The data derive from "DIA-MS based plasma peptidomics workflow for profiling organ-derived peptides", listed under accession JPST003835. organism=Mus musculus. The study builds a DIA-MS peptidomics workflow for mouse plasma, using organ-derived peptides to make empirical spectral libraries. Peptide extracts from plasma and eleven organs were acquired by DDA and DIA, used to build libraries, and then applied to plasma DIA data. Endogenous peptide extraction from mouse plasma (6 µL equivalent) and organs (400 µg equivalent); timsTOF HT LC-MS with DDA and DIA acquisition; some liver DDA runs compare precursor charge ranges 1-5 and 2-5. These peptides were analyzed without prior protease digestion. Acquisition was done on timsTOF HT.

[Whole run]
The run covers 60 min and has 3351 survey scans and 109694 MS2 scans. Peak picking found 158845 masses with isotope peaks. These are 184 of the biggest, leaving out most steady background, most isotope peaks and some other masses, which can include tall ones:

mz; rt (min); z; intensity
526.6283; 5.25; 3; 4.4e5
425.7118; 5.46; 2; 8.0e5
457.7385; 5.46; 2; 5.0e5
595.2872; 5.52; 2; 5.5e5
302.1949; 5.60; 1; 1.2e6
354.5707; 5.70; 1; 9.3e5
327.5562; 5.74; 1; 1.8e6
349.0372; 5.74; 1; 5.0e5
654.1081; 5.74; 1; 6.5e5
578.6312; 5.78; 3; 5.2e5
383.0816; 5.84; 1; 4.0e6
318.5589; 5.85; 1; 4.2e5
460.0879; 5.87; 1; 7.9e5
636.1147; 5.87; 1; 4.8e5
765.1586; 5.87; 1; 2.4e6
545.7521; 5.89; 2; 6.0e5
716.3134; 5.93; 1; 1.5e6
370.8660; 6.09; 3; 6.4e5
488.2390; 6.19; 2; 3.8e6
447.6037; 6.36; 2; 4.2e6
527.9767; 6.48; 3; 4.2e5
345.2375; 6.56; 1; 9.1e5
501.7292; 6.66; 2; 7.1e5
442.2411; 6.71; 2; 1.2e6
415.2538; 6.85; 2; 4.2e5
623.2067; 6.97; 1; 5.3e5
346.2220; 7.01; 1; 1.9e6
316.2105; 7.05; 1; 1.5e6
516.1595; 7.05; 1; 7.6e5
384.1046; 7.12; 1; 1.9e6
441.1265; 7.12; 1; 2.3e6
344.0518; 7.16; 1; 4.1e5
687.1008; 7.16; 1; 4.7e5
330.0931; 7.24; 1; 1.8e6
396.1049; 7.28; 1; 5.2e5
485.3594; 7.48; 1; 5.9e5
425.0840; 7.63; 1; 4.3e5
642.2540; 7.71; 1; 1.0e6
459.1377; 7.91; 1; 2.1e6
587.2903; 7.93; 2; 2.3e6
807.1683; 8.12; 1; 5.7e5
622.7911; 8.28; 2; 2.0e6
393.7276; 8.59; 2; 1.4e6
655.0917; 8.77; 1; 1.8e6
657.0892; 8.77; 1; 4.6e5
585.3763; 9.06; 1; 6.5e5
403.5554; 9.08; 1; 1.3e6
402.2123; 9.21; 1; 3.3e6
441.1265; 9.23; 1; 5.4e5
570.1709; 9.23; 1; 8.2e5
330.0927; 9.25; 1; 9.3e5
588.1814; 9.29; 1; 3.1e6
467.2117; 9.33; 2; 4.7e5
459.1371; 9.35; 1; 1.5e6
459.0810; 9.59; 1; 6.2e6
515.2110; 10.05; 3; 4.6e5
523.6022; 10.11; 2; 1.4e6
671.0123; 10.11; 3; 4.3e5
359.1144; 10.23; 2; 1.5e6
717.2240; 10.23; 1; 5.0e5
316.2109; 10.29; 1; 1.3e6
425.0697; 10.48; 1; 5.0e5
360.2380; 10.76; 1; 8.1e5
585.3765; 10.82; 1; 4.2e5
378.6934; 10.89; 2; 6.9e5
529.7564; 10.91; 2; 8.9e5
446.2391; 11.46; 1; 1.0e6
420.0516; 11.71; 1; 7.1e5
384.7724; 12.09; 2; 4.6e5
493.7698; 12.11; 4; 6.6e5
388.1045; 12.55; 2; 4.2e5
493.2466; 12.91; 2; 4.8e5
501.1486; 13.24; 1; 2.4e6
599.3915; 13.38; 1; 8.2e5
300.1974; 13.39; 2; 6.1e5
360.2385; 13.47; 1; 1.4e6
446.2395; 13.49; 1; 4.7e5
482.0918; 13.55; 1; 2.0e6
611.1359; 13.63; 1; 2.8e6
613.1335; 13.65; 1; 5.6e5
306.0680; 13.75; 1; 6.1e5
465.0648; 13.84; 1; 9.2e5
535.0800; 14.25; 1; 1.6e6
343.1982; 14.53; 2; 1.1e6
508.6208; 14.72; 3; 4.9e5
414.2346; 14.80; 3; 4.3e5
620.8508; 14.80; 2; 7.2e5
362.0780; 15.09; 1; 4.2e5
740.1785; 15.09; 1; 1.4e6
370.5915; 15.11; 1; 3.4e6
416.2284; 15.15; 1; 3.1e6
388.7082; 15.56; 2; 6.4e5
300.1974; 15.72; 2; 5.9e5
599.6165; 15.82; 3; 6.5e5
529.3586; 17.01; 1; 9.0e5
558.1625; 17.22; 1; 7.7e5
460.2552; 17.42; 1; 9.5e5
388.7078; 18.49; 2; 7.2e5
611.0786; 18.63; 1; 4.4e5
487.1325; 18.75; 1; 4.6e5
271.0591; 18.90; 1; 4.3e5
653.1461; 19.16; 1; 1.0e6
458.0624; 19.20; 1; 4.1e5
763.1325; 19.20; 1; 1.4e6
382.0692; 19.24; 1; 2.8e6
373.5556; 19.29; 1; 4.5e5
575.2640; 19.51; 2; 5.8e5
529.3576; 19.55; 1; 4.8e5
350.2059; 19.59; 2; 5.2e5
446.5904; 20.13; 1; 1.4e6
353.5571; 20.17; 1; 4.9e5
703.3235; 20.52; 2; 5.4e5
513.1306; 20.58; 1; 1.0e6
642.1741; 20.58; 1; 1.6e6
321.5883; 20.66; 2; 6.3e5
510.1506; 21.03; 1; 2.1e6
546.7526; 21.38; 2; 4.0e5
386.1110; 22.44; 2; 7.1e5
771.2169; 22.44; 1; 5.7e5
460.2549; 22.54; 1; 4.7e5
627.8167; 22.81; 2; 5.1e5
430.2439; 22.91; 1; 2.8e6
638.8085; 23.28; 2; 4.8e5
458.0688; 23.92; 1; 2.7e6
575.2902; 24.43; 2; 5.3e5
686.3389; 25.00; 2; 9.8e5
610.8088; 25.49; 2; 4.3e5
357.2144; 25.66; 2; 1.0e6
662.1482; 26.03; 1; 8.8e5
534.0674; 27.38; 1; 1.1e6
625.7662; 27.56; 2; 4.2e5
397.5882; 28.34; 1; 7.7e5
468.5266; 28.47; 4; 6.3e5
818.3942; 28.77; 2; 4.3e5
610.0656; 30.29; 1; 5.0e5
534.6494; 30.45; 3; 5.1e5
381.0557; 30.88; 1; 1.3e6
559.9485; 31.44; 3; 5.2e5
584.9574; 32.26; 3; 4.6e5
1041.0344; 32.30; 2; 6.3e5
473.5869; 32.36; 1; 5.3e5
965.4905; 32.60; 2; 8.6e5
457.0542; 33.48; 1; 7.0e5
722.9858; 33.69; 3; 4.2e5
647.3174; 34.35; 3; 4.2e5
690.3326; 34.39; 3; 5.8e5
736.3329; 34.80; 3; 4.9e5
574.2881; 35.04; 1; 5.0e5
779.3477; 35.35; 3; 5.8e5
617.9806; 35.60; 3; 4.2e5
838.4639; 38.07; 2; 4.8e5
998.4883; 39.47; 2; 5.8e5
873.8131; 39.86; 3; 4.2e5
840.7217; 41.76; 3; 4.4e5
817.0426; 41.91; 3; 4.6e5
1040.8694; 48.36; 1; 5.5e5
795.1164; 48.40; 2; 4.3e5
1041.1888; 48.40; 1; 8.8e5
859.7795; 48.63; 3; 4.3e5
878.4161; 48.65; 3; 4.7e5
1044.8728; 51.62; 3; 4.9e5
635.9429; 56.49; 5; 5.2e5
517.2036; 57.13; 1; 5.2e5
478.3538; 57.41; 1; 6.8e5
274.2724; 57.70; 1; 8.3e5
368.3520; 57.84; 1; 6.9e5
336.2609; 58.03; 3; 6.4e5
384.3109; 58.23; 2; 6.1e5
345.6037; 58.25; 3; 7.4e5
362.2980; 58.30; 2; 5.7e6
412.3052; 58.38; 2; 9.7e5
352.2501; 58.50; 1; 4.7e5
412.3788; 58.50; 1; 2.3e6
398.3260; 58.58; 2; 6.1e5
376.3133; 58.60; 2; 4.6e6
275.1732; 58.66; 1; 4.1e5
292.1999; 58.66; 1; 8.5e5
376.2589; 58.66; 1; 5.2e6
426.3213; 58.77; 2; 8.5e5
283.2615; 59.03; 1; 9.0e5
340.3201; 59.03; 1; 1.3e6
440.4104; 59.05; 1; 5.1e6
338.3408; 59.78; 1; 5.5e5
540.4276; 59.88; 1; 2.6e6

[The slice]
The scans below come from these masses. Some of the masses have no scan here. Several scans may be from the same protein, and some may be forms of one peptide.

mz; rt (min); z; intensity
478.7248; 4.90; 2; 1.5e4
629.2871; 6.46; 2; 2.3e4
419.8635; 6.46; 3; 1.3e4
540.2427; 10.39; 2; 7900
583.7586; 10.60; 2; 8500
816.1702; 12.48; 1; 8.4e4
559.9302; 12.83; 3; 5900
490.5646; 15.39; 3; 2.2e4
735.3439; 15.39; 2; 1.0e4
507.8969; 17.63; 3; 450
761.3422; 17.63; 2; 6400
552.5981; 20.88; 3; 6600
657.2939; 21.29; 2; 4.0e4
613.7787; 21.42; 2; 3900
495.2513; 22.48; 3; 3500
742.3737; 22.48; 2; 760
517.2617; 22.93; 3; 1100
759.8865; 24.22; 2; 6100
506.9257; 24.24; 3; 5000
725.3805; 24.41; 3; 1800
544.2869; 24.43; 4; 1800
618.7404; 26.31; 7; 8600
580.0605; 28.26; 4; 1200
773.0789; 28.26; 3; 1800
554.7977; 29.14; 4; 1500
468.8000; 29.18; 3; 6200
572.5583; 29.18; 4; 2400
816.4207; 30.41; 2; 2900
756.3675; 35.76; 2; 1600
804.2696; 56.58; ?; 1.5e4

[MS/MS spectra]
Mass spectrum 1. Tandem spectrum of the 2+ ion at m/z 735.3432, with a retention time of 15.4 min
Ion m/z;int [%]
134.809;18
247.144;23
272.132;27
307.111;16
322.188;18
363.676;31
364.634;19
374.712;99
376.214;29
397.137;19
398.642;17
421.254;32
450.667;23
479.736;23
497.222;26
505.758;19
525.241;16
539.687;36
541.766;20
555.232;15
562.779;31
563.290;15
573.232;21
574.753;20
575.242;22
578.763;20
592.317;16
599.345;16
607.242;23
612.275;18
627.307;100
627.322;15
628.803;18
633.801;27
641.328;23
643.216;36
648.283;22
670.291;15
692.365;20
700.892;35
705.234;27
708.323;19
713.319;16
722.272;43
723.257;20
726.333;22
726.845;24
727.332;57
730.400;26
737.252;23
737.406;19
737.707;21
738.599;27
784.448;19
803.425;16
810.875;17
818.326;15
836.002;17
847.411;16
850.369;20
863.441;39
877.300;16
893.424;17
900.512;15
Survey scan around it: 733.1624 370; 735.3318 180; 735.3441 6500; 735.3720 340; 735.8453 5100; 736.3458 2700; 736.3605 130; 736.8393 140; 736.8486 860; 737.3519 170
Fragment annotation:
* 322.188 = y2 +FR
* 421.254 = y3 +V
* 374.712 = y6 2+ +GNR
* 863.441 = y7 +D
* 505.758 = y8 2+ +F
* 562.779 = y9 2+ +N
* 627.307 = y10 2+ +E
* 607.242 = b5
* 722.272 = b6 +D
* 574.753 = b10 2+
* 648.283 = b11 2+ +F
* 705.234 = b6-NH3
* 726.333 = precursor-H2O 2+
Leading candidate: SEENFDGNRVFR
Estimated probability: 0.99
Competing matches: none
Protein: Carboxypeptidase B (Cpb1, B2RS76)

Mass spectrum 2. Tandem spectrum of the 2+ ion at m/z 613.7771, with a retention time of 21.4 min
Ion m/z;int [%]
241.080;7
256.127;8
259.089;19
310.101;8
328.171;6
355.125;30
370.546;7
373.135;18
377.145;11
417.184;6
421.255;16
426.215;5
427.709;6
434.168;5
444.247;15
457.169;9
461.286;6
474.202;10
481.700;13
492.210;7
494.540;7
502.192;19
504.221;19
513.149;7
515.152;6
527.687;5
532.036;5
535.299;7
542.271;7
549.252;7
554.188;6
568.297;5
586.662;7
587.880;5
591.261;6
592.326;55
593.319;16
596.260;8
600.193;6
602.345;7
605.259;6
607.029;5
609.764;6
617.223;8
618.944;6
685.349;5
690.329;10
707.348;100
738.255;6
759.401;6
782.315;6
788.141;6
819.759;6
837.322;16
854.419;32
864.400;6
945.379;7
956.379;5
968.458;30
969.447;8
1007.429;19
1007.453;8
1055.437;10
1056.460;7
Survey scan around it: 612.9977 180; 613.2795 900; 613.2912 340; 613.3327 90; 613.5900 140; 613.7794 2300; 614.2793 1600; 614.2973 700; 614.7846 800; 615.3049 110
Fragment annotation:
* 421.255 = y3 +RVF
* 535.299 = y4 +N
* 592.326 = y5 +G
* 707.348 = y6 +D
* 854.419 = y7 +F
* 427.709 = y7 2+
* 968.458 = y8 +N
* 549.252 = y9 2+ +E
* 259.089 = b2 +EE
* 373.135 = b3 +N
* 481.700 = b8 2+
* 690.329 = y6-NH3
* 241.080 = b2-H2O
* 355.125 = b3-H2O
* 502.192 = b4-H2O
* 617.223 = b5-H2O
* 945.379 = b8-NH3
* 605.259 = precursor-NH3 2+
* 328.171 = internal-GNR
* 377.145 = internal-NFD
* 434.168 = internal-NFDG
Leading candidate: EENFDGNRVF
Estimated probability: 0.99
Competing matches: none
Protein: Carboxypeptidase B (Cpb1, B2RS76)

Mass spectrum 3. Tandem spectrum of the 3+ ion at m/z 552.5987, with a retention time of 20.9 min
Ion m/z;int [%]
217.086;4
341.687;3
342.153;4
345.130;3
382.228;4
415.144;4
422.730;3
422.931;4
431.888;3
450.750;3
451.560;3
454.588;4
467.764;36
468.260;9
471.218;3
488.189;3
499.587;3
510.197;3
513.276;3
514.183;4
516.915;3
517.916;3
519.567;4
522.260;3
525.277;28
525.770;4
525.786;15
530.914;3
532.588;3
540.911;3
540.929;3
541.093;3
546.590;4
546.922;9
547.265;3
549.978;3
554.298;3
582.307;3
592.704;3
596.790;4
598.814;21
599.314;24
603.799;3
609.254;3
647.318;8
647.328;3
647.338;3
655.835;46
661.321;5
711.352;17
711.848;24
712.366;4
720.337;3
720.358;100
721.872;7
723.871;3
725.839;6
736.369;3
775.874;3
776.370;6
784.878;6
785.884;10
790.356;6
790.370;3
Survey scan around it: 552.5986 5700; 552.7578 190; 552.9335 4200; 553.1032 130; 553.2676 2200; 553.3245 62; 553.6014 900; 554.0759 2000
Against scan 1, the neutral mass is about 186.10 Da heavier. Moved by the same mass, divided by the ion's charge: that scan's y6 2+ to 467.764 (y8 2+ here), y8 2+ to 598.814 (y10 2+ here), y9 2+ to 655.835 (y11 2+ here), y10 2+ to 720.358 (y12 2+ here).
Fragment annotation:
* 382.228 = y6 2+
* 467.764 = y8 2+ +GN
* 525.277 = y9 2+ +D
* 598.814 = y10 2+ +F
* 655.835 = y11 2+ +N
* 720.358 = y12 2+ +E
* 784.878 = y13 2+ +E
* 217.086 = b2 +SE
* 775.874 = b13 2+
* 647.318 = y11-NH3 2+
* 711.352 = y12-H2O 2+
* 711.848 = y12-NH3 2+
* 776.370 = y13-NH3 2+
* 546.590 = precursor-H2O 3+
* 546.922 = precursor-NH3 3+
* 599.314 = y10 2+ isotope
Leading candidate: SEENFDGNRVFRVS
Estimated probability: 0.99
Competing matches: none
Protein: Carboxypeptidase B (Cpb1, B2RS76)

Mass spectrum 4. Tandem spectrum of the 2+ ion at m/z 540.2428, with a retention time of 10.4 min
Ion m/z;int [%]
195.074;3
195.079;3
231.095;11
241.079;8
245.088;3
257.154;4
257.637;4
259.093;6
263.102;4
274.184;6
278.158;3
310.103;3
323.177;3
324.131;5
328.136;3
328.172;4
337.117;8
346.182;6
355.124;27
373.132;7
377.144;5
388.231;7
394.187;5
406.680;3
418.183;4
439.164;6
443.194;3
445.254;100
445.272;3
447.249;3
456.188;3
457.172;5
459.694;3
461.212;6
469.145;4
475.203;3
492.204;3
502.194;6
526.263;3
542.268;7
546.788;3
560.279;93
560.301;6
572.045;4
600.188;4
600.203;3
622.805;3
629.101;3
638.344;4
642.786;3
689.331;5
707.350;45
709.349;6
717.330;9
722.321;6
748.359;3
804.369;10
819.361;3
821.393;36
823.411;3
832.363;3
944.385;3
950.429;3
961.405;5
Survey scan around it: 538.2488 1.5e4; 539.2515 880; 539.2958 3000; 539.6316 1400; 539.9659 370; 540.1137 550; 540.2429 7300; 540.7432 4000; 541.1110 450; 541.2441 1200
Compared with scan 2, this peptide measures about 147.07 Da lighter. Shared peaks include scan 2's b2 and b3. Shifted by that mass: scan 2's y3 to 274.184 (y2 here), y4 to 388.231 (y3 here), y5 to 445.254 (y4 here), y6 to 560.279 (y5 here), y7 to 707.350 (y6 here).
Fragment annotation:
* 274.184 = y2 +RV
* 388.231 = y3 +N
* 445.254 = y4 +G
* 560.279 = y5 +D
* 707.350 = y6 +F
* 821.393 = y7 +N
* 950.429 = y8 +E
* 259.093 = b2 +EE
* 373.132 = b3 +N
* 542.268 = y5-H2O
* 689.331 = y6-H2O
* 804.369 = y7-NH3
* 241.079 = b2-H2O
* 355.124 = b3-H2O
* 502.194 = b4-H2O
* 944.385 = b8-H2O
* 231.095 = a2
* 263.102 = internal-FD
* 328.172 = internal-GNR
* 377.144 = internal-NFD
Leading candidate: EENFDGNRV
Estimated probability: 0.99
Competing matches: none
Protein: Carboxypeptidase B (Cpb1, B2RS76)

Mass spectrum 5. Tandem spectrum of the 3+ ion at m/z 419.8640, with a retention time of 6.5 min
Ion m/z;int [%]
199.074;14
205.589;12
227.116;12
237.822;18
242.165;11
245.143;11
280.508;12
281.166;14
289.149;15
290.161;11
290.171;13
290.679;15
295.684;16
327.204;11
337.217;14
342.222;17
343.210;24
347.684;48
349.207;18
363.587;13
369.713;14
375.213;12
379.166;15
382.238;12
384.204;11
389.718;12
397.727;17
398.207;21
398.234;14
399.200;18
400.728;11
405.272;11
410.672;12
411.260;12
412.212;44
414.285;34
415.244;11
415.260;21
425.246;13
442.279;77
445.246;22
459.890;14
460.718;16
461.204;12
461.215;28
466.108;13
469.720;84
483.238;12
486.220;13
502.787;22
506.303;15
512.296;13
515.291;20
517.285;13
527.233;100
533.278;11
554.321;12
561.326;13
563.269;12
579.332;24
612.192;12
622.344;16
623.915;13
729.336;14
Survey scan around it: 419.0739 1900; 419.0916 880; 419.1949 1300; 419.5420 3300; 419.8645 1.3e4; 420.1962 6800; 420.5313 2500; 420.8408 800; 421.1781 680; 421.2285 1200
Fragment annotation:
* 343.210 = b3 +RVS
* 442.279 = b4 +V
* 579.332 = b5 +H
* 290.171 = b5 2+
* 347.684 = b6 2+ +D
* 412.212 = b7 2+ +E
* 469.720 = b8 2+ +D
* 527.233 = b9 2+ +D
* 425.246 = b4-NH3
* 561.326 = b5-H2O
* 281.166 = b5-H2O 2+
* 460.718 = b8-H2O 2+
* 461.204 = b8-NH3 2+
* 414.285 = a4
Leading candidate: RVSVHDEDDVS
Estimated probability: 0.99
Competing matches: none
Protein: Carboxypeptidase B (Cpb1, B2RS76)

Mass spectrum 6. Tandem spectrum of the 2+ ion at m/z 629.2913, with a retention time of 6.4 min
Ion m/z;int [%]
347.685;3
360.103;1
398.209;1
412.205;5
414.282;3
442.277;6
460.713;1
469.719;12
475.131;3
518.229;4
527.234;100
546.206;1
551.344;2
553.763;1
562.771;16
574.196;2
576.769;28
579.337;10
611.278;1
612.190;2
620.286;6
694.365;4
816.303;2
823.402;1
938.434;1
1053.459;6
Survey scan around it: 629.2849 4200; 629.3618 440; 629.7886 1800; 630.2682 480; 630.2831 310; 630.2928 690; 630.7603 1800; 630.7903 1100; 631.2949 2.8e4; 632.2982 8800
Same neutral mass as scan 5, in a different charge state and at about the same time. Shared peaks include scan 5's b4, b5, b6 2+, b7 2+, b8 2+ and b9 2+.
Fragment annotation:
* 816.303 = y7
* 442.277 = b4
* 579.337 = b5 +H
* 694.365 = b6 +D
* 347.685 = b6 2+
* 823.402 = b7 +E
* 412.205 = b7 2+
* 938.434 = b8 +D
* 469.719 = b8 2+
* 1053.459 = b9 +D
* 527.234 = b9 2+
* 576.769 = b10 2+ +V
* 546.206 = y5-H2O
* 460.713 = b8-H2O 2+
* 518.229 = b9-H2O 2+
* 414.282 = a4
* 551.344 = a5
* 620.286 = precursor-H2O 2+
* 360.103 = internal-DED
* 475.131 = internal-DEDD
Leading candidate: RVSVHDEDDVS
Estimated probability: 0.99
Competing matches: none
Protein: Carboxypeptidase B (Cpb1, B2RS76)

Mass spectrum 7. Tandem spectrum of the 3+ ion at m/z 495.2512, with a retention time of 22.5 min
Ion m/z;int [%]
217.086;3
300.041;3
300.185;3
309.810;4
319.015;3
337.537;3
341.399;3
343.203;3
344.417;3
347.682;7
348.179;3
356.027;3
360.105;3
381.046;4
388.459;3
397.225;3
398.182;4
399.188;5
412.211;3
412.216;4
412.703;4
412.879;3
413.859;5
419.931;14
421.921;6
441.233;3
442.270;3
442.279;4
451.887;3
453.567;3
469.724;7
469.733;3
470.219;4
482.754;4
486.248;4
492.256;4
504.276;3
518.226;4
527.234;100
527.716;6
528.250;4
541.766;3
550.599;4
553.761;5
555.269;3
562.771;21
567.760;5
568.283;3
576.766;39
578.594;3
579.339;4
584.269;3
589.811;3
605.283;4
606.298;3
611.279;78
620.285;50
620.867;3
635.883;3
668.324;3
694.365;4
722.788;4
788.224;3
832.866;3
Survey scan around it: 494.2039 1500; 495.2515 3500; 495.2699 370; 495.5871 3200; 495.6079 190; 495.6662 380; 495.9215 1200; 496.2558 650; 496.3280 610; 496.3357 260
Compared with scan 5, this peptide measures about 226.16 Da heavier. Shared peaks include scan 5's b3, b4, b5, b6 2+, b7 2+, b8 2+ and b9 2+.
Fragment annotation:
* 343.203 = b3 +RVS
* 442.279 = b4 +V
* 579.339 = b5 +H
* 694.365 = b6 +D
* 347.682 = b6 2+
* 412.211 = b7 2+ +E
* 469.724 = b8 2+ +D
* 527.234 = b9 2+ +D
* 576.766 = b10 2+ +V
* 620.285 = b11 2+ +S
* 518.226 = b9-H2O 2+
* 567.760 = b10-H2O 2+
* 611.279 = b11-H2O 2+
* 668.324 = b12-NH3 2+
* 360.105 = internal-DED
Leading candidate: RVSVHDEDDVSLI
Estimated probability: 0.99
Competing matches: none
Protein: Carboxypeptidase B (Cpb1, B2RS76)

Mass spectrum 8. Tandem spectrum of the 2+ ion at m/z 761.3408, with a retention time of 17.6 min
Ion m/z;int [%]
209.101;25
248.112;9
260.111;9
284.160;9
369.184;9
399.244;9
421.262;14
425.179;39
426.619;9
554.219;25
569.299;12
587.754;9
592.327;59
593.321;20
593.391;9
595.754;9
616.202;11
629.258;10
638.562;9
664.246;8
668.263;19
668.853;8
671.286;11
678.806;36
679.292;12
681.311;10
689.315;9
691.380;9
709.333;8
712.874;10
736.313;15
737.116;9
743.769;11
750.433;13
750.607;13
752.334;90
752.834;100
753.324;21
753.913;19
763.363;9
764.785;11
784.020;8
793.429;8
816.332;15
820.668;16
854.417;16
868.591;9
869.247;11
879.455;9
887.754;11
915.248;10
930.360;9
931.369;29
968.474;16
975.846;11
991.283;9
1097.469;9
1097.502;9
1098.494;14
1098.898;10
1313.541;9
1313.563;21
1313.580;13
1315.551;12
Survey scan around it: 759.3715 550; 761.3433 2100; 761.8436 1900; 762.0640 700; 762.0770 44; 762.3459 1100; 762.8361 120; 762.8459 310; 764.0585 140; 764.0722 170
Compared with scan 2, this peptide measures about 295.13 Da heavier. Shared peaks include that scan's y3, y5, y7 and y8. Moved by the same mass, divided by the ion's charge: scan 2's b2 to 554.219 (b5 here), b3 to 668.263 (b6 here), b8 2+ to 629.258 (b11 2+ here).
Fragment annotation:
* 421.262 = y3 +RVF
* 592.327 = y5 +GN
* 854.417 = y7 +FD
* 968.474 = y8 +N
* 1097.502 = y9 +E
* 1313.580 = y11 +SE
* 209.101 = b2 +HA
* 425.179 = b4 +SE
* 554.219 = b5 +E
* 668.263 = b6 +N
* 930.360 = b8 +FD
* 629.258 = b11 2+ +GNR
* 678.806 = b12 2+ +V
* 752.334 = precursor-H2O 2+
* 752.834 = precursor-NH3 2+
Leading candidate: HASEENFDGNRVF
Estimated probability: 0.99
Competing matches: none
Protein: Carboxypeptidase B (Cpb1, B2RS76)

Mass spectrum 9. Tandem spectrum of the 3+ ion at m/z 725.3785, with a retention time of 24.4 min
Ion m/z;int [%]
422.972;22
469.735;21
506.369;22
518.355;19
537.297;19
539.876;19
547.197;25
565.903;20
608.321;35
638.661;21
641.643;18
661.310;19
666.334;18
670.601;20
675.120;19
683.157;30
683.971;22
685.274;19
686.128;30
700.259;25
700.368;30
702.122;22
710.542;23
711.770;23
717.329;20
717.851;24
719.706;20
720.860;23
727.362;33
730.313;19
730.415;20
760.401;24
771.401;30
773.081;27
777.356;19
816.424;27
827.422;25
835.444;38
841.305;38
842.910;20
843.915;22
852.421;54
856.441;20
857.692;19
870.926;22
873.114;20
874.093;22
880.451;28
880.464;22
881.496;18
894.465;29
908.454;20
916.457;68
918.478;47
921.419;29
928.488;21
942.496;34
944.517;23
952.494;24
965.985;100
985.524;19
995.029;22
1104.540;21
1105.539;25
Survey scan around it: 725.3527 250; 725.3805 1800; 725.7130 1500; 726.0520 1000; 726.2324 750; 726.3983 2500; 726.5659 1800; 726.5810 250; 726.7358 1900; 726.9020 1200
Fragment annotation:
* 730.415 = y7
* 942.496 = y9 +PD
* 816.424 = y14 2+
* 880.451 = y15 2+ +Q
* 944.517 = y16 2+ +K
* 995.029 = y17 2+ +T
* 771.401 = b7
* 918.478 = b8 +F
* 1104.540 = b9 +W
* 852.421 = b15 2+
* 916.457 = b16 2+ +Q
* 965.985 = b17 2+ +V
* 827.422 = y8-H2O
* 608.321 = b10-NH3 2+
* 843.915 = b15-NH3 2+
* 719.706 = precursor-NH3 3+
* 1105.539 = b9 isotope
Leading candidate: ANTKQIDFWKPDSATQVKP
Estimated probability: 0.99
Competing matches: none
Protein: Carboxypeptidase B (Cpb1, B2RS76)

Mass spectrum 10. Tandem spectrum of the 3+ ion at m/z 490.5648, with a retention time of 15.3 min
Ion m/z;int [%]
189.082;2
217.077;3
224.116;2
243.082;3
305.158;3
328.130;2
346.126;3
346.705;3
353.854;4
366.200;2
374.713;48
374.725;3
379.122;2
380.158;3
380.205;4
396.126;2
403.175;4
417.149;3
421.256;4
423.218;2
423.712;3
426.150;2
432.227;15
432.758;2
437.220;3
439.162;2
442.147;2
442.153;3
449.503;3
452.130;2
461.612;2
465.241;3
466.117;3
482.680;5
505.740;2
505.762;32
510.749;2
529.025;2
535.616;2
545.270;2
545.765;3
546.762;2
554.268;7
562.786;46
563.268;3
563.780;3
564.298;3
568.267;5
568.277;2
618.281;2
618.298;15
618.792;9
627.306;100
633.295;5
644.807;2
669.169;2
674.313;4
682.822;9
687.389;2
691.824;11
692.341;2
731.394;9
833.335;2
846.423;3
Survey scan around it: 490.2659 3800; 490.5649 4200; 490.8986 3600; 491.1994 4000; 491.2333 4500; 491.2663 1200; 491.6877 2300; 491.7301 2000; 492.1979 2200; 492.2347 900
Same neutral mass as scan 1, at another charge and at about the same time. The peaks in common include scan 1's y3, y6 2+, y8 2+, y9 2+ and y10 2+.
Fragment annotation:
* 421.256 = y3 +VFR
* 374.713 = y6 2+ +GNR
* 432.227 = y7 2+ +D
* 505.762 = y8 2+ +F
* 562.786 = y9 2+ +N
* 627.306 = y10 2+ +E
* 691.824 = y11 2+ +E
* 346.126 = b3 +SEE
* 305.158 = y2-NH3
* 731.394 = y6-NH3
* 366.200 = y6-NH3 2+
* 846.423 = y7-NH3
* 423.218 = y7-H2O 2+
* 423.712 = y7-NH3 2+
* 554.268 = y9-NH3 2+
* 618.298 = y10-H2O 2+
* 618.792 = y10-NH3 2+
* 682.822 = y11-H2O 2+
* 442.153 = b4-H2O
Leading candidate: SEENFDGNRVFR
Estimated probability: 0.99
Competing matches: none
Protein: Carboxypeptidase B (Cpb1, B2RS76)

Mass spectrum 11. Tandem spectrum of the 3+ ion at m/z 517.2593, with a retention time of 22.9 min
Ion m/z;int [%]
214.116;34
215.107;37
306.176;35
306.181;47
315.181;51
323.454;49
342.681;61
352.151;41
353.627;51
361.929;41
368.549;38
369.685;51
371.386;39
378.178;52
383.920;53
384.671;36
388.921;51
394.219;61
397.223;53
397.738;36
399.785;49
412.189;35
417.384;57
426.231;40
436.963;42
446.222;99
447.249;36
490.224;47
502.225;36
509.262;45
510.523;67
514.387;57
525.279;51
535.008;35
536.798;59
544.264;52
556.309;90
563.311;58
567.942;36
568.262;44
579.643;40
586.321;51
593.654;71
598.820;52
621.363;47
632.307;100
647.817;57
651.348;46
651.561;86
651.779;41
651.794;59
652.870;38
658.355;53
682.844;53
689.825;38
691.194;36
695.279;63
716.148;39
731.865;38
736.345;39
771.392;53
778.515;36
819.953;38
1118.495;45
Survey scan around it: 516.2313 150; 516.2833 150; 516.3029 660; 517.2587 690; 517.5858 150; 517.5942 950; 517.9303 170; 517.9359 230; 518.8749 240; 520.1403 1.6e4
Fragment annotation:
* 446.222 = y4
* 632.307 = y5 +W
* 682.844 = y11 2+
* 771.392 = b7
* 215.107 = y4-NH3 2+
* 1118.495 = y9-NH3
* 397.223 = b4-H2O
* 525.279 = b5-H2O
* 544.264 = b9-NH3 2+
Leading candidate: ANTKQIDFWKPDS
Estimated probability: 0.70
Competing matches: none
Protein: Carboxypeptidase B (Cpb1, B2RS76), if the peptide is right

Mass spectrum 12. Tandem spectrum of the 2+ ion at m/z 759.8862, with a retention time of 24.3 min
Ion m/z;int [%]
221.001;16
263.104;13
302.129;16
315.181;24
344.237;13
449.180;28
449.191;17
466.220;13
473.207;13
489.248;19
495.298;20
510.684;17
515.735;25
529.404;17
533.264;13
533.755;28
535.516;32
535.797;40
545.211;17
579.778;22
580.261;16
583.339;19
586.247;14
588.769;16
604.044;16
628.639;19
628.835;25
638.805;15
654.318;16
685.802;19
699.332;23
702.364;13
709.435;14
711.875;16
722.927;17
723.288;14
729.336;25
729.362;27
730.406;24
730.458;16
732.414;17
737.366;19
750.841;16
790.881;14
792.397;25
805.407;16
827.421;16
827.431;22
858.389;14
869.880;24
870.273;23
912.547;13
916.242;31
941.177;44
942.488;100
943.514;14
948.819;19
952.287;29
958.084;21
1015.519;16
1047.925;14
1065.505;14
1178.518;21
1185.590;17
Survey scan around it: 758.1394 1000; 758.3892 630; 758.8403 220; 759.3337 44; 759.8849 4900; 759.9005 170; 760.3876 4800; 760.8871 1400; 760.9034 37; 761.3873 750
Against scan 9, this peptide measures about 655.36 Da lighter. Shared peaks include that scan's y7 and y9. Shifted by that mass, divided by the ion's charge: that scan's b9 to 449.180 (b3 here), b16 2+ to 588.769 (b10 2+ here).
Fragment annotation:
* 730.406 = y7
* 942.488 = y9 +PD
* 535.797 = y10 2+ +K
* 628.835 = y11 2+ +W
* 263.104 = b2 +DF
* 449.180 = b3 +W
* 588.769 = b10 2+
* 702.364 = b12 2+ +VK
* 827.421 = y8-H2O
* 858.389 = b7-H2O
* 515.735 = b9-H2O 2+
* 580.261 = b10-NH3 2+
Leading candidate: DFWKPDSATQVKP
Estimated probability: 0.99
Competing matches: none
Protein: Carboxypeptidase B (Cpb1, B2RS76)

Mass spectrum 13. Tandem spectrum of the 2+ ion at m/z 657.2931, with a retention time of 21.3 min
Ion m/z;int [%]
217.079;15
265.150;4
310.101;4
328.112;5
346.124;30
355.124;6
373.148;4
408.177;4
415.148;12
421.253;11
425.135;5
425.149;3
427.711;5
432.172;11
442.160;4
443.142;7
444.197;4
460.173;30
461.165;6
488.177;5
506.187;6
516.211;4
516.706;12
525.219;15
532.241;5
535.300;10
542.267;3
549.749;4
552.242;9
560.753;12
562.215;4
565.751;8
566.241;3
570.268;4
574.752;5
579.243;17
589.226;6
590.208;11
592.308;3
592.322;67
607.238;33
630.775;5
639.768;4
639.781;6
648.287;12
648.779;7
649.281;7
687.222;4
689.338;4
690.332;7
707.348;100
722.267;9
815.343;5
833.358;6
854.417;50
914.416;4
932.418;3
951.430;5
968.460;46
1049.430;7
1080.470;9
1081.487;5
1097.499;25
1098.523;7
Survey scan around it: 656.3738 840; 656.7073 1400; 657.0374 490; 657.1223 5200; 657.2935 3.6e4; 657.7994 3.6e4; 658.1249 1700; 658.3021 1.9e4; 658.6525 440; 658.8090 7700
Compared with scan 2, the neutral mass is about 87.03 Da heavier. The peaks in common include that scan's y3, y4, y5, y6, y7, y7 2+ and y8. Moved by the same mass, divided by the ion's charge: scan 2's b2 to 346.124 (b3 here), b3 to 460.173 (b4 here), b8 2+ to 525.219 (b9 2+ here).
Fragment annotation:
* 421.253 = y3 +RVF
* 535.300 = y4 +N
* 592.322 = y5 +G
* 707.348 = y6 +D
* 854.417 = y7 +F
* 427.711 = y7 2+
* 968.460 = y8 +N
* 1097.499 = y9 +E
* 217.079 = b2 +SE
* 346.124 = b3 +E
* 460.173 = b4 +N
* 607.238 = b5 +F
* 722.267 = b6 +D
* 1049.430 = b9 +GNR
* 525.219 = b9 2+
* 574.752 = b10 2+ +V
* 689.338 = y6-H2O
* 951.430 = y8-NH3
* 1080.470 = y9-NH3
* 328.112 = b3-H2O
* 442.160 = b4-H2O
* 443.142 = b4-NH3
* 589.226 = b5-H2O
* 590.208 = b5-NH3
* 516.211 = b9-H2O 2+
* 516.706 = b9-NH3 2+
* 565.751 = b10-H2O 2+
* 566.241 = b10-NH3 2+
* 432.172 = a4
* 579.243 = a5
* 648.287 = precursor-H2O 2+
* 648.779 = precursor-NH3 2+
* 506.187 = internal-ENFD
* 649.281 = precursor-NH3 2+ isotope
Leading candidate: SEENFDGNRVF
Estimated probability: 0.99
Competing matches: none
Protein: Carboxypeptidase B (Cpb1, B2RS76)

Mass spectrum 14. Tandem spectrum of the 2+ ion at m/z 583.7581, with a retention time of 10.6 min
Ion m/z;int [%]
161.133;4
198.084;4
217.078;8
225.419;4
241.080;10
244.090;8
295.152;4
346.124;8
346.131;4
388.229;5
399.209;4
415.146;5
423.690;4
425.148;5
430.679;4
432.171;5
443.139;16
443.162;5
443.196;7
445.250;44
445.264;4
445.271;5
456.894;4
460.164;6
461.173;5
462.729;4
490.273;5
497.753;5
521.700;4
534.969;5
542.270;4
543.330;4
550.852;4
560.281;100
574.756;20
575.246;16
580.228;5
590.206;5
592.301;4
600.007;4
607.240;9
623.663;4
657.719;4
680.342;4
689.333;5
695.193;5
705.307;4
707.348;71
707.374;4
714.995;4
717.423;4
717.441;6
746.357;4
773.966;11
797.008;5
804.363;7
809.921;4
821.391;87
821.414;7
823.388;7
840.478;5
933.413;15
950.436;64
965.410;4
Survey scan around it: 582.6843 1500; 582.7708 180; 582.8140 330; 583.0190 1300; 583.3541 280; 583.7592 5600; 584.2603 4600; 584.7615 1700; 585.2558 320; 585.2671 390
Against scan 4, the neutral mass is about 87.03 Da heavier. Recurring here: scan 4's y3, y4, y5, y6, y7 and y8. Moved by the same mass: that scan's b2 to 346.124 (b3 here), b3 to 460.164 (b4 here).
Fragment annotation:
* 388.229 = y3 +NRV
* 445.250 = y4 +G
* 560.281 = y5 +D
* 707.348 = y6 +F
* 821.391 = y7 +N
* 950.436 = y8 +E
* 217.078 = b2 +SE
* 346.124 = b3 +E
* 460.164 = b4 +N
* 607.240 = b5 +F
* 542.270 = y5-H2O
* 689.333 = y6-H2O
* 804.363 = y7-NH3
* 933.413 = y8-NH3
* 443.139 = b4-NH3
* 590.206 = b5-NH3
* 432.171 = a4
* 574.756 = precursor-H2O 2+
* 575.246 = precursor-NH3 2+
* 244.090 = internal-EN
* 443.196 = internal-DGNR
Leading candidate: SEENFDGNRV
Estimated probability: 0.99
Competing matches: none
Protein: Carboxypeptidase B (Cpb1, B2RS76)

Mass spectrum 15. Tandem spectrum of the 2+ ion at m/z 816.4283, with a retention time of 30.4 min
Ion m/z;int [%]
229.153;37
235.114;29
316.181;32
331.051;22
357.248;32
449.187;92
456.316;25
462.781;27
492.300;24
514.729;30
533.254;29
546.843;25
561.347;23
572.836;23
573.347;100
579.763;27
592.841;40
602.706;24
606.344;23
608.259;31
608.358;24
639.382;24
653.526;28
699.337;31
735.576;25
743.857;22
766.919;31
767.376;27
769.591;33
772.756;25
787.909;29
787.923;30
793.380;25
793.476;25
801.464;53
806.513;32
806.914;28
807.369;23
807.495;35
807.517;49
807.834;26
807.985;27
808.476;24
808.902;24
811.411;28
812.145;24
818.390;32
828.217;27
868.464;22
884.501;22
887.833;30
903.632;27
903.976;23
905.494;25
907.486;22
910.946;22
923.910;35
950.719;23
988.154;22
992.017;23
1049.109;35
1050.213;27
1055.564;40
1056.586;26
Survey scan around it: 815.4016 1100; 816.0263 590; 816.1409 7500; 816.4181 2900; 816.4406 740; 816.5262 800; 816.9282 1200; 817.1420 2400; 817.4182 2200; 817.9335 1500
Fragment annotation:
* 229.153 = y2 +PL
* 357.248 = y3 +K
* 456.316 = y4 +V
* 1055.564 = y10
* 449.187 = b3 +DFW
* 579.763 = b10-H2O 2+
Leading candidate: DFWKPDSATQVKPL
Estimated probability: 0.40
Competing matches: none
Protein: Carboxypeptidase B (Cpb1, B2RS76), if the peptide is right

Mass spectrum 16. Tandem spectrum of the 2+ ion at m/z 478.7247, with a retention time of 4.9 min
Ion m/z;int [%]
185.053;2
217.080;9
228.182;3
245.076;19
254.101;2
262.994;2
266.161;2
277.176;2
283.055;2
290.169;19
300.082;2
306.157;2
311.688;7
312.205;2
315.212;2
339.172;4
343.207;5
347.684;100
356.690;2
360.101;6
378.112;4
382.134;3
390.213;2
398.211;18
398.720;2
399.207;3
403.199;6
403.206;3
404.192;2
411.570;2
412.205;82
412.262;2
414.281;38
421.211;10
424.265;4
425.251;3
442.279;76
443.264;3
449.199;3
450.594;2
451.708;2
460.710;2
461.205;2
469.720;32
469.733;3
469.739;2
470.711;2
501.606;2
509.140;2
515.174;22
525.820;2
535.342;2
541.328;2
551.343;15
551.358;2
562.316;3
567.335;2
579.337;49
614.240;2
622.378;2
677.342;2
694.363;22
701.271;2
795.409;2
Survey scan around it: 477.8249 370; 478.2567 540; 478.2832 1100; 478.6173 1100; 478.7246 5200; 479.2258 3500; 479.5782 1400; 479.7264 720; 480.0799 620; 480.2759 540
Against scan 6, this peptide measures about 301.13 Da lighter. Recurring here: scan 6's b4, b5, b6, b6 2+ and b7 2+. Shifted by that mass: scan 6's y7 to 515.174 (y4 here).
Fragment annotation:
* 378.112 = y3 +DED
* 515.174 = y4 +H
* 614.240 = y5 +V
* 701.271 = y6 +S
* 343.207 = b3 +RVS
* 442.279 = b4 +V
* 579.337 = b5 +H
* 290.169 = b5 2+
* 694.363 = b6 +D
* 347.684 = b6 2+
* 412.205 = b7 2+ +E
* 245.076 = y2-H2O
* 360.101 = y3-H2O
* 424.265 = b4-H2O
* 425.251 = b4-NH3
* 562.316 = b5-NH3
* 677.342 = b6-NH3
* 339.172 = b6-NH3 2+
* 403.199 = b7-H2O 2+
* 228.182 = a2
* 315.212 = a3
* 414.281 = a4
* 551.343 = a5
* 469.720 = precursor-H2O 2+
* 382.134 = internal-HDE
Leading candidate: RVSVHDED
Estimated probability: 0.99
Competing matches: none
Protein: Carboxypeptidase B (Cpb1, B2RS76)

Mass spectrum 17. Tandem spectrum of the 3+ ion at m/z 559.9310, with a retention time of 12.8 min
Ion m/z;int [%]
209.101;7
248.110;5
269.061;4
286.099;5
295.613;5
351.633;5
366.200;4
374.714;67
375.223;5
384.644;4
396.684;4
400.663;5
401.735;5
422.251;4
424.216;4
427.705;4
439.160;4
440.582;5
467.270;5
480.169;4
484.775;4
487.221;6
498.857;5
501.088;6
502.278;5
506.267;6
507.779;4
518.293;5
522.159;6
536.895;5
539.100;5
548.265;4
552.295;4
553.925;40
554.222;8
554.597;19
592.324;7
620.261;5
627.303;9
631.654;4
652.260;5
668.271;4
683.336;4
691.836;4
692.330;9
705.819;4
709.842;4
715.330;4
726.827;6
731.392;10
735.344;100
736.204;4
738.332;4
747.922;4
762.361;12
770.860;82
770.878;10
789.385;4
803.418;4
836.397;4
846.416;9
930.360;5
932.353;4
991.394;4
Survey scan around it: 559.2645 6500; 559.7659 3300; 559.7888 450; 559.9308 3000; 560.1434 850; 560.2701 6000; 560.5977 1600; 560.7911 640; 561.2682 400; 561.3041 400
Compared with scan 8, the neutral mass is about 156.10 Da heavier. Shared peaks include scan 8's b2, b5, b6 and b8.
Fragment annotation:
* 374.714 = y6 2+
* 627.303 = y10 2+
* 691.836 = y11 2+ +E
* 735.344 = y12 2+ +S
* 770.860 = y13 2+ +A
* 209.101 = b2 +HA
* 554.222 = b5 +SEE
* 668.271 = b6 +N
* 930.360 = b8 +FD
* 731.392 = y6-NH3
* 366.200 = y6-NH3 2+
* 846.416 = y7-NH3
* 726.827 = y12-NH3 2+
* 620.261 = b11-H2O 2+
* 553.925 = precursor-H2O 3+
Leading candidate: HASEENFDGNRVFR
Estimated probability: 0.99
Competing matches: none
Protein: Carboxypeptidase B (Cpb1, B2RS76)

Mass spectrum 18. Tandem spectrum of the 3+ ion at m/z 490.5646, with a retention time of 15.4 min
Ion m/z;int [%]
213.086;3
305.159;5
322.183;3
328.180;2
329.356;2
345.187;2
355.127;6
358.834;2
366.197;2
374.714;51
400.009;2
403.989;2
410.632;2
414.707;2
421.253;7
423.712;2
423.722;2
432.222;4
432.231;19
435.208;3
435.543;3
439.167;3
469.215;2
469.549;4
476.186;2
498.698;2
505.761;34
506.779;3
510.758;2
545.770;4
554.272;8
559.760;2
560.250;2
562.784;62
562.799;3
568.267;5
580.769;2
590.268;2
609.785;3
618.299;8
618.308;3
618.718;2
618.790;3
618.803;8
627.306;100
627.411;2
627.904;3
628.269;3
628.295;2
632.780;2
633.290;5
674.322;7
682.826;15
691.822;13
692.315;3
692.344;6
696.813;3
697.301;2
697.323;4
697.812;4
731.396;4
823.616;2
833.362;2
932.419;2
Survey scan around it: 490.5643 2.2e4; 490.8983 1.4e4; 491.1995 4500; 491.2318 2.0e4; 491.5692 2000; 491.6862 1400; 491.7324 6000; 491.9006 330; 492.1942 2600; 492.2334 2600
The same neutral mass as scan 1, at another charge and at about the same time. The peaks in common include scan 1's y2, y3, y6 2+, y8 2+, y9 2+ and y10 2+.
Fragment annotation:
* 322.183 = y2 +FR
* 421.253 = y3 +V
* 374.714 = y6 2+ +GNR
* 432.231 = y7 2+ +D
* 505.761 = y8 2+ +F
* 562.784 = y9 2+ +N
* 627.306 = y10 2+ +E
* 691.822 = y11 2+ +E
* 305.159 = y2-NH3
* 731.396 = y6-NH3
* 366.197 = y6-NH3 2+
* 423.712 = y7-NH3 2+
* 554.272 = y9-NH3 2+
* 618.299 = y10-H2O 2+
* 618.790 = y10-NH3 2+
* 682.826 = y11-H2O 2+
Leading candidate: SEENFDGNRVFR
Estimated probability: 0.99
Competing matches: none
Protein: Carboxypeptidase B (Cpb1, B2RS76)

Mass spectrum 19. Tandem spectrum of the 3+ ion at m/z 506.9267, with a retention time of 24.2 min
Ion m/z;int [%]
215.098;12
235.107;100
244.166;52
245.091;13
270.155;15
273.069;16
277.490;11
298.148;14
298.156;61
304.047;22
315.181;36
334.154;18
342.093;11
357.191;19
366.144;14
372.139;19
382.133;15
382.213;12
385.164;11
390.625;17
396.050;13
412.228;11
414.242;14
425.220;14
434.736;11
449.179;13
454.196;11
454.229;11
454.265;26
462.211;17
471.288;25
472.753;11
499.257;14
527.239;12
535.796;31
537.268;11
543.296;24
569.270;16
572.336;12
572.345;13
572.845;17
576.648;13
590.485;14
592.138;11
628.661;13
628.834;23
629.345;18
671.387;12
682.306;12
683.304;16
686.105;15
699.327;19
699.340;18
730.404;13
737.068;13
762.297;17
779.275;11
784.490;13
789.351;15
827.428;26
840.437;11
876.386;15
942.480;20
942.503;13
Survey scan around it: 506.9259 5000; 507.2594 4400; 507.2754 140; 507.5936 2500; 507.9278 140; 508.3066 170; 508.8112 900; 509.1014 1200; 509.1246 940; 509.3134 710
Same neutral mass as scan 12, in a different charge state and at about the same time. Recurring here: that scan's b3, y7, y9, y10 2+ and y11 2+.
Fragment annotation:
* 244.166 = y2 +KP
* 471.288 = y4 +QV
* 572.336 = y5 +T
* 730.404 = y7 +SA
* 942.480 = y9 +PD
* 535.796 = y10 2+ +K
* 628.834 = y11 2+ +W
* 449.179 = b3 +DFW
* 789.351 = b6 +KPD
* 876.386 = b7 +S
* 454.265 = y4-NH3
* 357.191 = y7-NH3 2+
* 827.428 = y8-H2O
* 245.091 = b2-H2O
* 235.107 = a2
* 412.228 = internal-WKP
Leading candidate: DFWKPDSATQVKP
Estimated probability: 0.99
Competing matches: none
Protein: Carboxypeptidase B (Cpb1, B2RS76)

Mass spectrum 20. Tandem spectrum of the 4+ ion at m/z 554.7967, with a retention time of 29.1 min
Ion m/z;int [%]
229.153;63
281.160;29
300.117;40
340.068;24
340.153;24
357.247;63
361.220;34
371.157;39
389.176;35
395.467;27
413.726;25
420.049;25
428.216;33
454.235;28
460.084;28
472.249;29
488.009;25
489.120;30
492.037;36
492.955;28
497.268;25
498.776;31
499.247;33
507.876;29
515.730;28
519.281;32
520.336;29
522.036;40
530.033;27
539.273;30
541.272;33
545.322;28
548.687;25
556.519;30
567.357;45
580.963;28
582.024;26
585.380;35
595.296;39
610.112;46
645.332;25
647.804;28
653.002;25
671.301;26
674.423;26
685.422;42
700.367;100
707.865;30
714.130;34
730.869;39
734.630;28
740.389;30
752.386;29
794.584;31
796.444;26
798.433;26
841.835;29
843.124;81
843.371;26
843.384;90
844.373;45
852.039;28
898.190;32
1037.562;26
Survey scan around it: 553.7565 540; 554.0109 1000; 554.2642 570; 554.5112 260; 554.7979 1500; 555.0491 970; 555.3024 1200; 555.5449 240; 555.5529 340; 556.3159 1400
Fragment annotation:
* 229.153 = y2 +PL
* 357.247 = y3 +K
* 685.422 = y6 +TQV
* 472.249 = b4
* 700.367 = b6 +ID
* 730.869 = b12 2+
* 567.357 = y5-NH3
* 1037.562 = y10-H2O
* 519.281 = y10-H2O 2+
* 454.235 = b4-H2O
* 300.117 = internal-PDS
* 371.157 = internal-PDSA
* 428.216 = internal-KPDS
Leading candidate: NTKQIDFWKPDSATQVKPL
Estimated probability: 0.90
Competing matches: none
Protein: Carboxypeptidase B (Cpb1, B2RS76)

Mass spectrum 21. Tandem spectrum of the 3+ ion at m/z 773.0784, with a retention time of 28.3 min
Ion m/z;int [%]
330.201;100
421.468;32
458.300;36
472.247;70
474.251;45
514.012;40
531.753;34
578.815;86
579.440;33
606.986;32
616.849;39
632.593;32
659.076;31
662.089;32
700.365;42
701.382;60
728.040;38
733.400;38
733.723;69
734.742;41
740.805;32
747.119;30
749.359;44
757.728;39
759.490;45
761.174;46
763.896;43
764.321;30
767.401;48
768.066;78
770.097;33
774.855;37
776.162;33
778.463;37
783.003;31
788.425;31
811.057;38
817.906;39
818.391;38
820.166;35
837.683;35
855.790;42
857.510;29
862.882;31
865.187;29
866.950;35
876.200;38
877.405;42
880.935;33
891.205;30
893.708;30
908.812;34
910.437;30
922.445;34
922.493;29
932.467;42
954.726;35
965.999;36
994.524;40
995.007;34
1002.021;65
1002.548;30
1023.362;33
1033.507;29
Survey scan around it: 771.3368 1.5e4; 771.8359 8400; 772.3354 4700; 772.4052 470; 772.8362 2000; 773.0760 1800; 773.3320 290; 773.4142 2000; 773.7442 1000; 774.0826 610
Against scan 20, the neutral mass is about 101.06 Da heavier. The peaks in common include scan 20's b4 and b6. Moved by the same mass: scan 20's y2 to 330.201 (y3 here), y3 to 458.300 (y4 here).
Fragment annotation:
* 330.201 = y3 +PLT
* 458.300 = y4 +K
* 857.510 = y8
* 578.815 = y11 2+ +PDS
* 866.950 = y15 2+
* 701.382 = y18 3+ +KQI
* 472.247 = b4
* 700.365 = b6 +ID
* 1033.507 = b8 +FW
* 880.935 = b15 2+
* 994.524 = b17 2+ +VK
* 767.401 = precursor-NH3 3+
Leading candidate: NTKQIDFWKPDSATQVKPLT
Estimated probability: 0.90
Competing matches: none
Protein: Carboxypeptidase B (Cpb1, B2RS76)

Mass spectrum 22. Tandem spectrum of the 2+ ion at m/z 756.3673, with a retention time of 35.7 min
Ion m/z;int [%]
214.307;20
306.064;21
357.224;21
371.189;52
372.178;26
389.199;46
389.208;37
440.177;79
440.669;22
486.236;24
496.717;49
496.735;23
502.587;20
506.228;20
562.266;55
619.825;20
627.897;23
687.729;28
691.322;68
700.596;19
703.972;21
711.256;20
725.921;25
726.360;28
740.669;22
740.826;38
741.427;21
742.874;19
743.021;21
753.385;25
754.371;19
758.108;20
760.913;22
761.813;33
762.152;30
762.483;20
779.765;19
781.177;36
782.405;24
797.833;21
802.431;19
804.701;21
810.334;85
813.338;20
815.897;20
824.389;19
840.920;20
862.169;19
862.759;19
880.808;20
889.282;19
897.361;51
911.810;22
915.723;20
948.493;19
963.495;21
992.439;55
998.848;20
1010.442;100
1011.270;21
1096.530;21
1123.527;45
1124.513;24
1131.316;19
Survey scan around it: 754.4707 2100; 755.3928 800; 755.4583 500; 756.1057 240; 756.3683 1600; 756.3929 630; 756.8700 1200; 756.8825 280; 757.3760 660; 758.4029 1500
Fragment annotation:
* 389.199 = y3 +QEL
* 711.256 = b6
* 810.334 = b7 +V
* 897.361 = b8 +S
* 1010.442 = b9 +L
* 1123.527 = b10 +I
* 562.266 = b10 2+
* 371.189 = y3-H2O
* 372.178 = y3-NH3
* 440.177 = b8-H2O 2+
* 992.439 = b9-H2O
* 496.717 = b9-H2O 2+
Leading candidate: VHDEDDVSLIQEL
Estimated probability: 0.90
Competing matches: none
Protein: Carboxypeptidase B (Cpb1, B2RS76)

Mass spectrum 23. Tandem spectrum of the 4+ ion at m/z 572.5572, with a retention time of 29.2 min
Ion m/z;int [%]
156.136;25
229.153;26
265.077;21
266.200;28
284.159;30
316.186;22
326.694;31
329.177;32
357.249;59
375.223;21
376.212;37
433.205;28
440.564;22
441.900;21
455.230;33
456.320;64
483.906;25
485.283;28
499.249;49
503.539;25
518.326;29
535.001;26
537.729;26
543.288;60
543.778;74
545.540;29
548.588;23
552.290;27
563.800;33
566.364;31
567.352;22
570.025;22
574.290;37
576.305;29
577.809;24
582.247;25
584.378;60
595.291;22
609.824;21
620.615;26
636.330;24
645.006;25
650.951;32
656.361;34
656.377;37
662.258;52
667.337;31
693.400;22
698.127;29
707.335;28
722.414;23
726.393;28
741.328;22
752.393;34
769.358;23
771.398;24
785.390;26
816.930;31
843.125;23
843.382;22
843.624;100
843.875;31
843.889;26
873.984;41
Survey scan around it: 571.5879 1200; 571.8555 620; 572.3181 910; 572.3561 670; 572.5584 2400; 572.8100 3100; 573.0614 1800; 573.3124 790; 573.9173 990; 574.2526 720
Relative to scan 20, the neutral mass is about 71.04 Da heavier. Recurring here: that scan's y2 and y3. Shifted by that mass: that scan's b4 to 543.288 (b5 here), b6 to 771.398 (b7 here).
Fragment annotation:
* 229.153 = y2 +PL
* 357.249 = y3 +K
* 456.320 = y4 +V
* 584.378 = y5 +Q
* 543.288 = b5
* 656.377 = b6 +I
* 771.398 = b7 +D
* 567.352 = y5-NH3
* 543.778 = b9-H2O 2+
Leading candidate: ANTKQIDFWKPDSATQVKPL
Estimated probability: 0.90
Competing matches: none
Protein: Carboxypeptidase B (Cpb1, B2RS76)

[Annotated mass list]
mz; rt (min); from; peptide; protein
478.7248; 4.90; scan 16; RVSVHDED; Cpb1
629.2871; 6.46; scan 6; RVSVHDEDDVS; Cpb1
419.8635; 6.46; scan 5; RVSVHDEDDVS; Cpb1
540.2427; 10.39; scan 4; EENFDGNRV; Cpb1
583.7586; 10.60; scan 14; SEENFDGNRV; Cpb1
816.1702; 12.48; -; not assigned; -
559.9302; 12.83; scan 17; HASEENFDGNRVFR; Cpb1
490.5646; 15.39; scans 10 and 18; SEENFDGNRVFR; Cpb1
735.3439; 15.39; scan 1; SEENFDGNRVFR; Cpb1
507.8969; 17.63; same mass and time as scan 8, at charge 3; HASEENFDGNRVF; Cpb1
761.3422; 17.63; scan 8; HASEENFDGNRVF; Cpb1
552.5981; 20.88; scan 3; SEENFDGNRVFRVS; Cpb1
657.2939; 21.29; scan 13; SEENFDGNRVF; Cpb1
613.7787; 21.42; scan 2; EENFDGNRVF; Cpb1
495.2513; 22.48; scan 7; RVSVHDEDDVSLI; Cpb1
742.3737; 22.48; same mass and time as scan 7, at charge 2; RVSVHDEDDVSLI; Cpb1
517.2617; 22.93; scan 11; ANTKQIDFWKPDS (uncertain); Cpb1, if the peptide is right
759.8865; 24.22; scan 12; DFWKPDSATQVKP; Cpb1
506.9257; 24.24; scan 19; DFWKPDSATQVKP; Cpb1
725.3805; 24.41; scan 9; ANTKQIDFWKPDSATQVKP; Cpb1
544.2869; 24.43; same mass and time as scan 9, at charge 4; ANTKQIDFWKPDSATQVKP; Cpb1
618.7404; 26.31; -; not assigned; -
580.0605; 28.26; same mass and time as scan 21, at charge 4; NTKQIDFWKPDSATQVKPLT; Cpb1
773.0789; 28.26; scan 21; NTKQIDFWKPDSATQVKPLT; Cpb1
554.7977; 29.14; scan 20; NTKQIDFWKPDSATQVKPL; Cpb1
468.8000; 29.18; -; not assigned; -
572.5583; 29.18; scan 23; ANTKQIDFWKPDSATQVKPL; Cpb1
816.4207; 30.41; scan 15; DFWKPDSATQVKPL (only a guess); Cpb1, if the peptide is right
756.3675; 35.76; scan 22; VHDEDDVSLIQEL; Cpb1
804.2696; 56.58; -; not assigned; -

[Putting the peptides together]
- Scans 1, 2, 3, 4, 5, 6, 7, 8, 9, 10, 12, 13, 14, 16, 17, 18, 19, 20, 21, 22 and 23: 17 peptides of Carboxypeptidase B (Cpb1, B2RS76). These scans cover residues 14-63 of its 415 residues. Scans 11 and 15 may belong here too.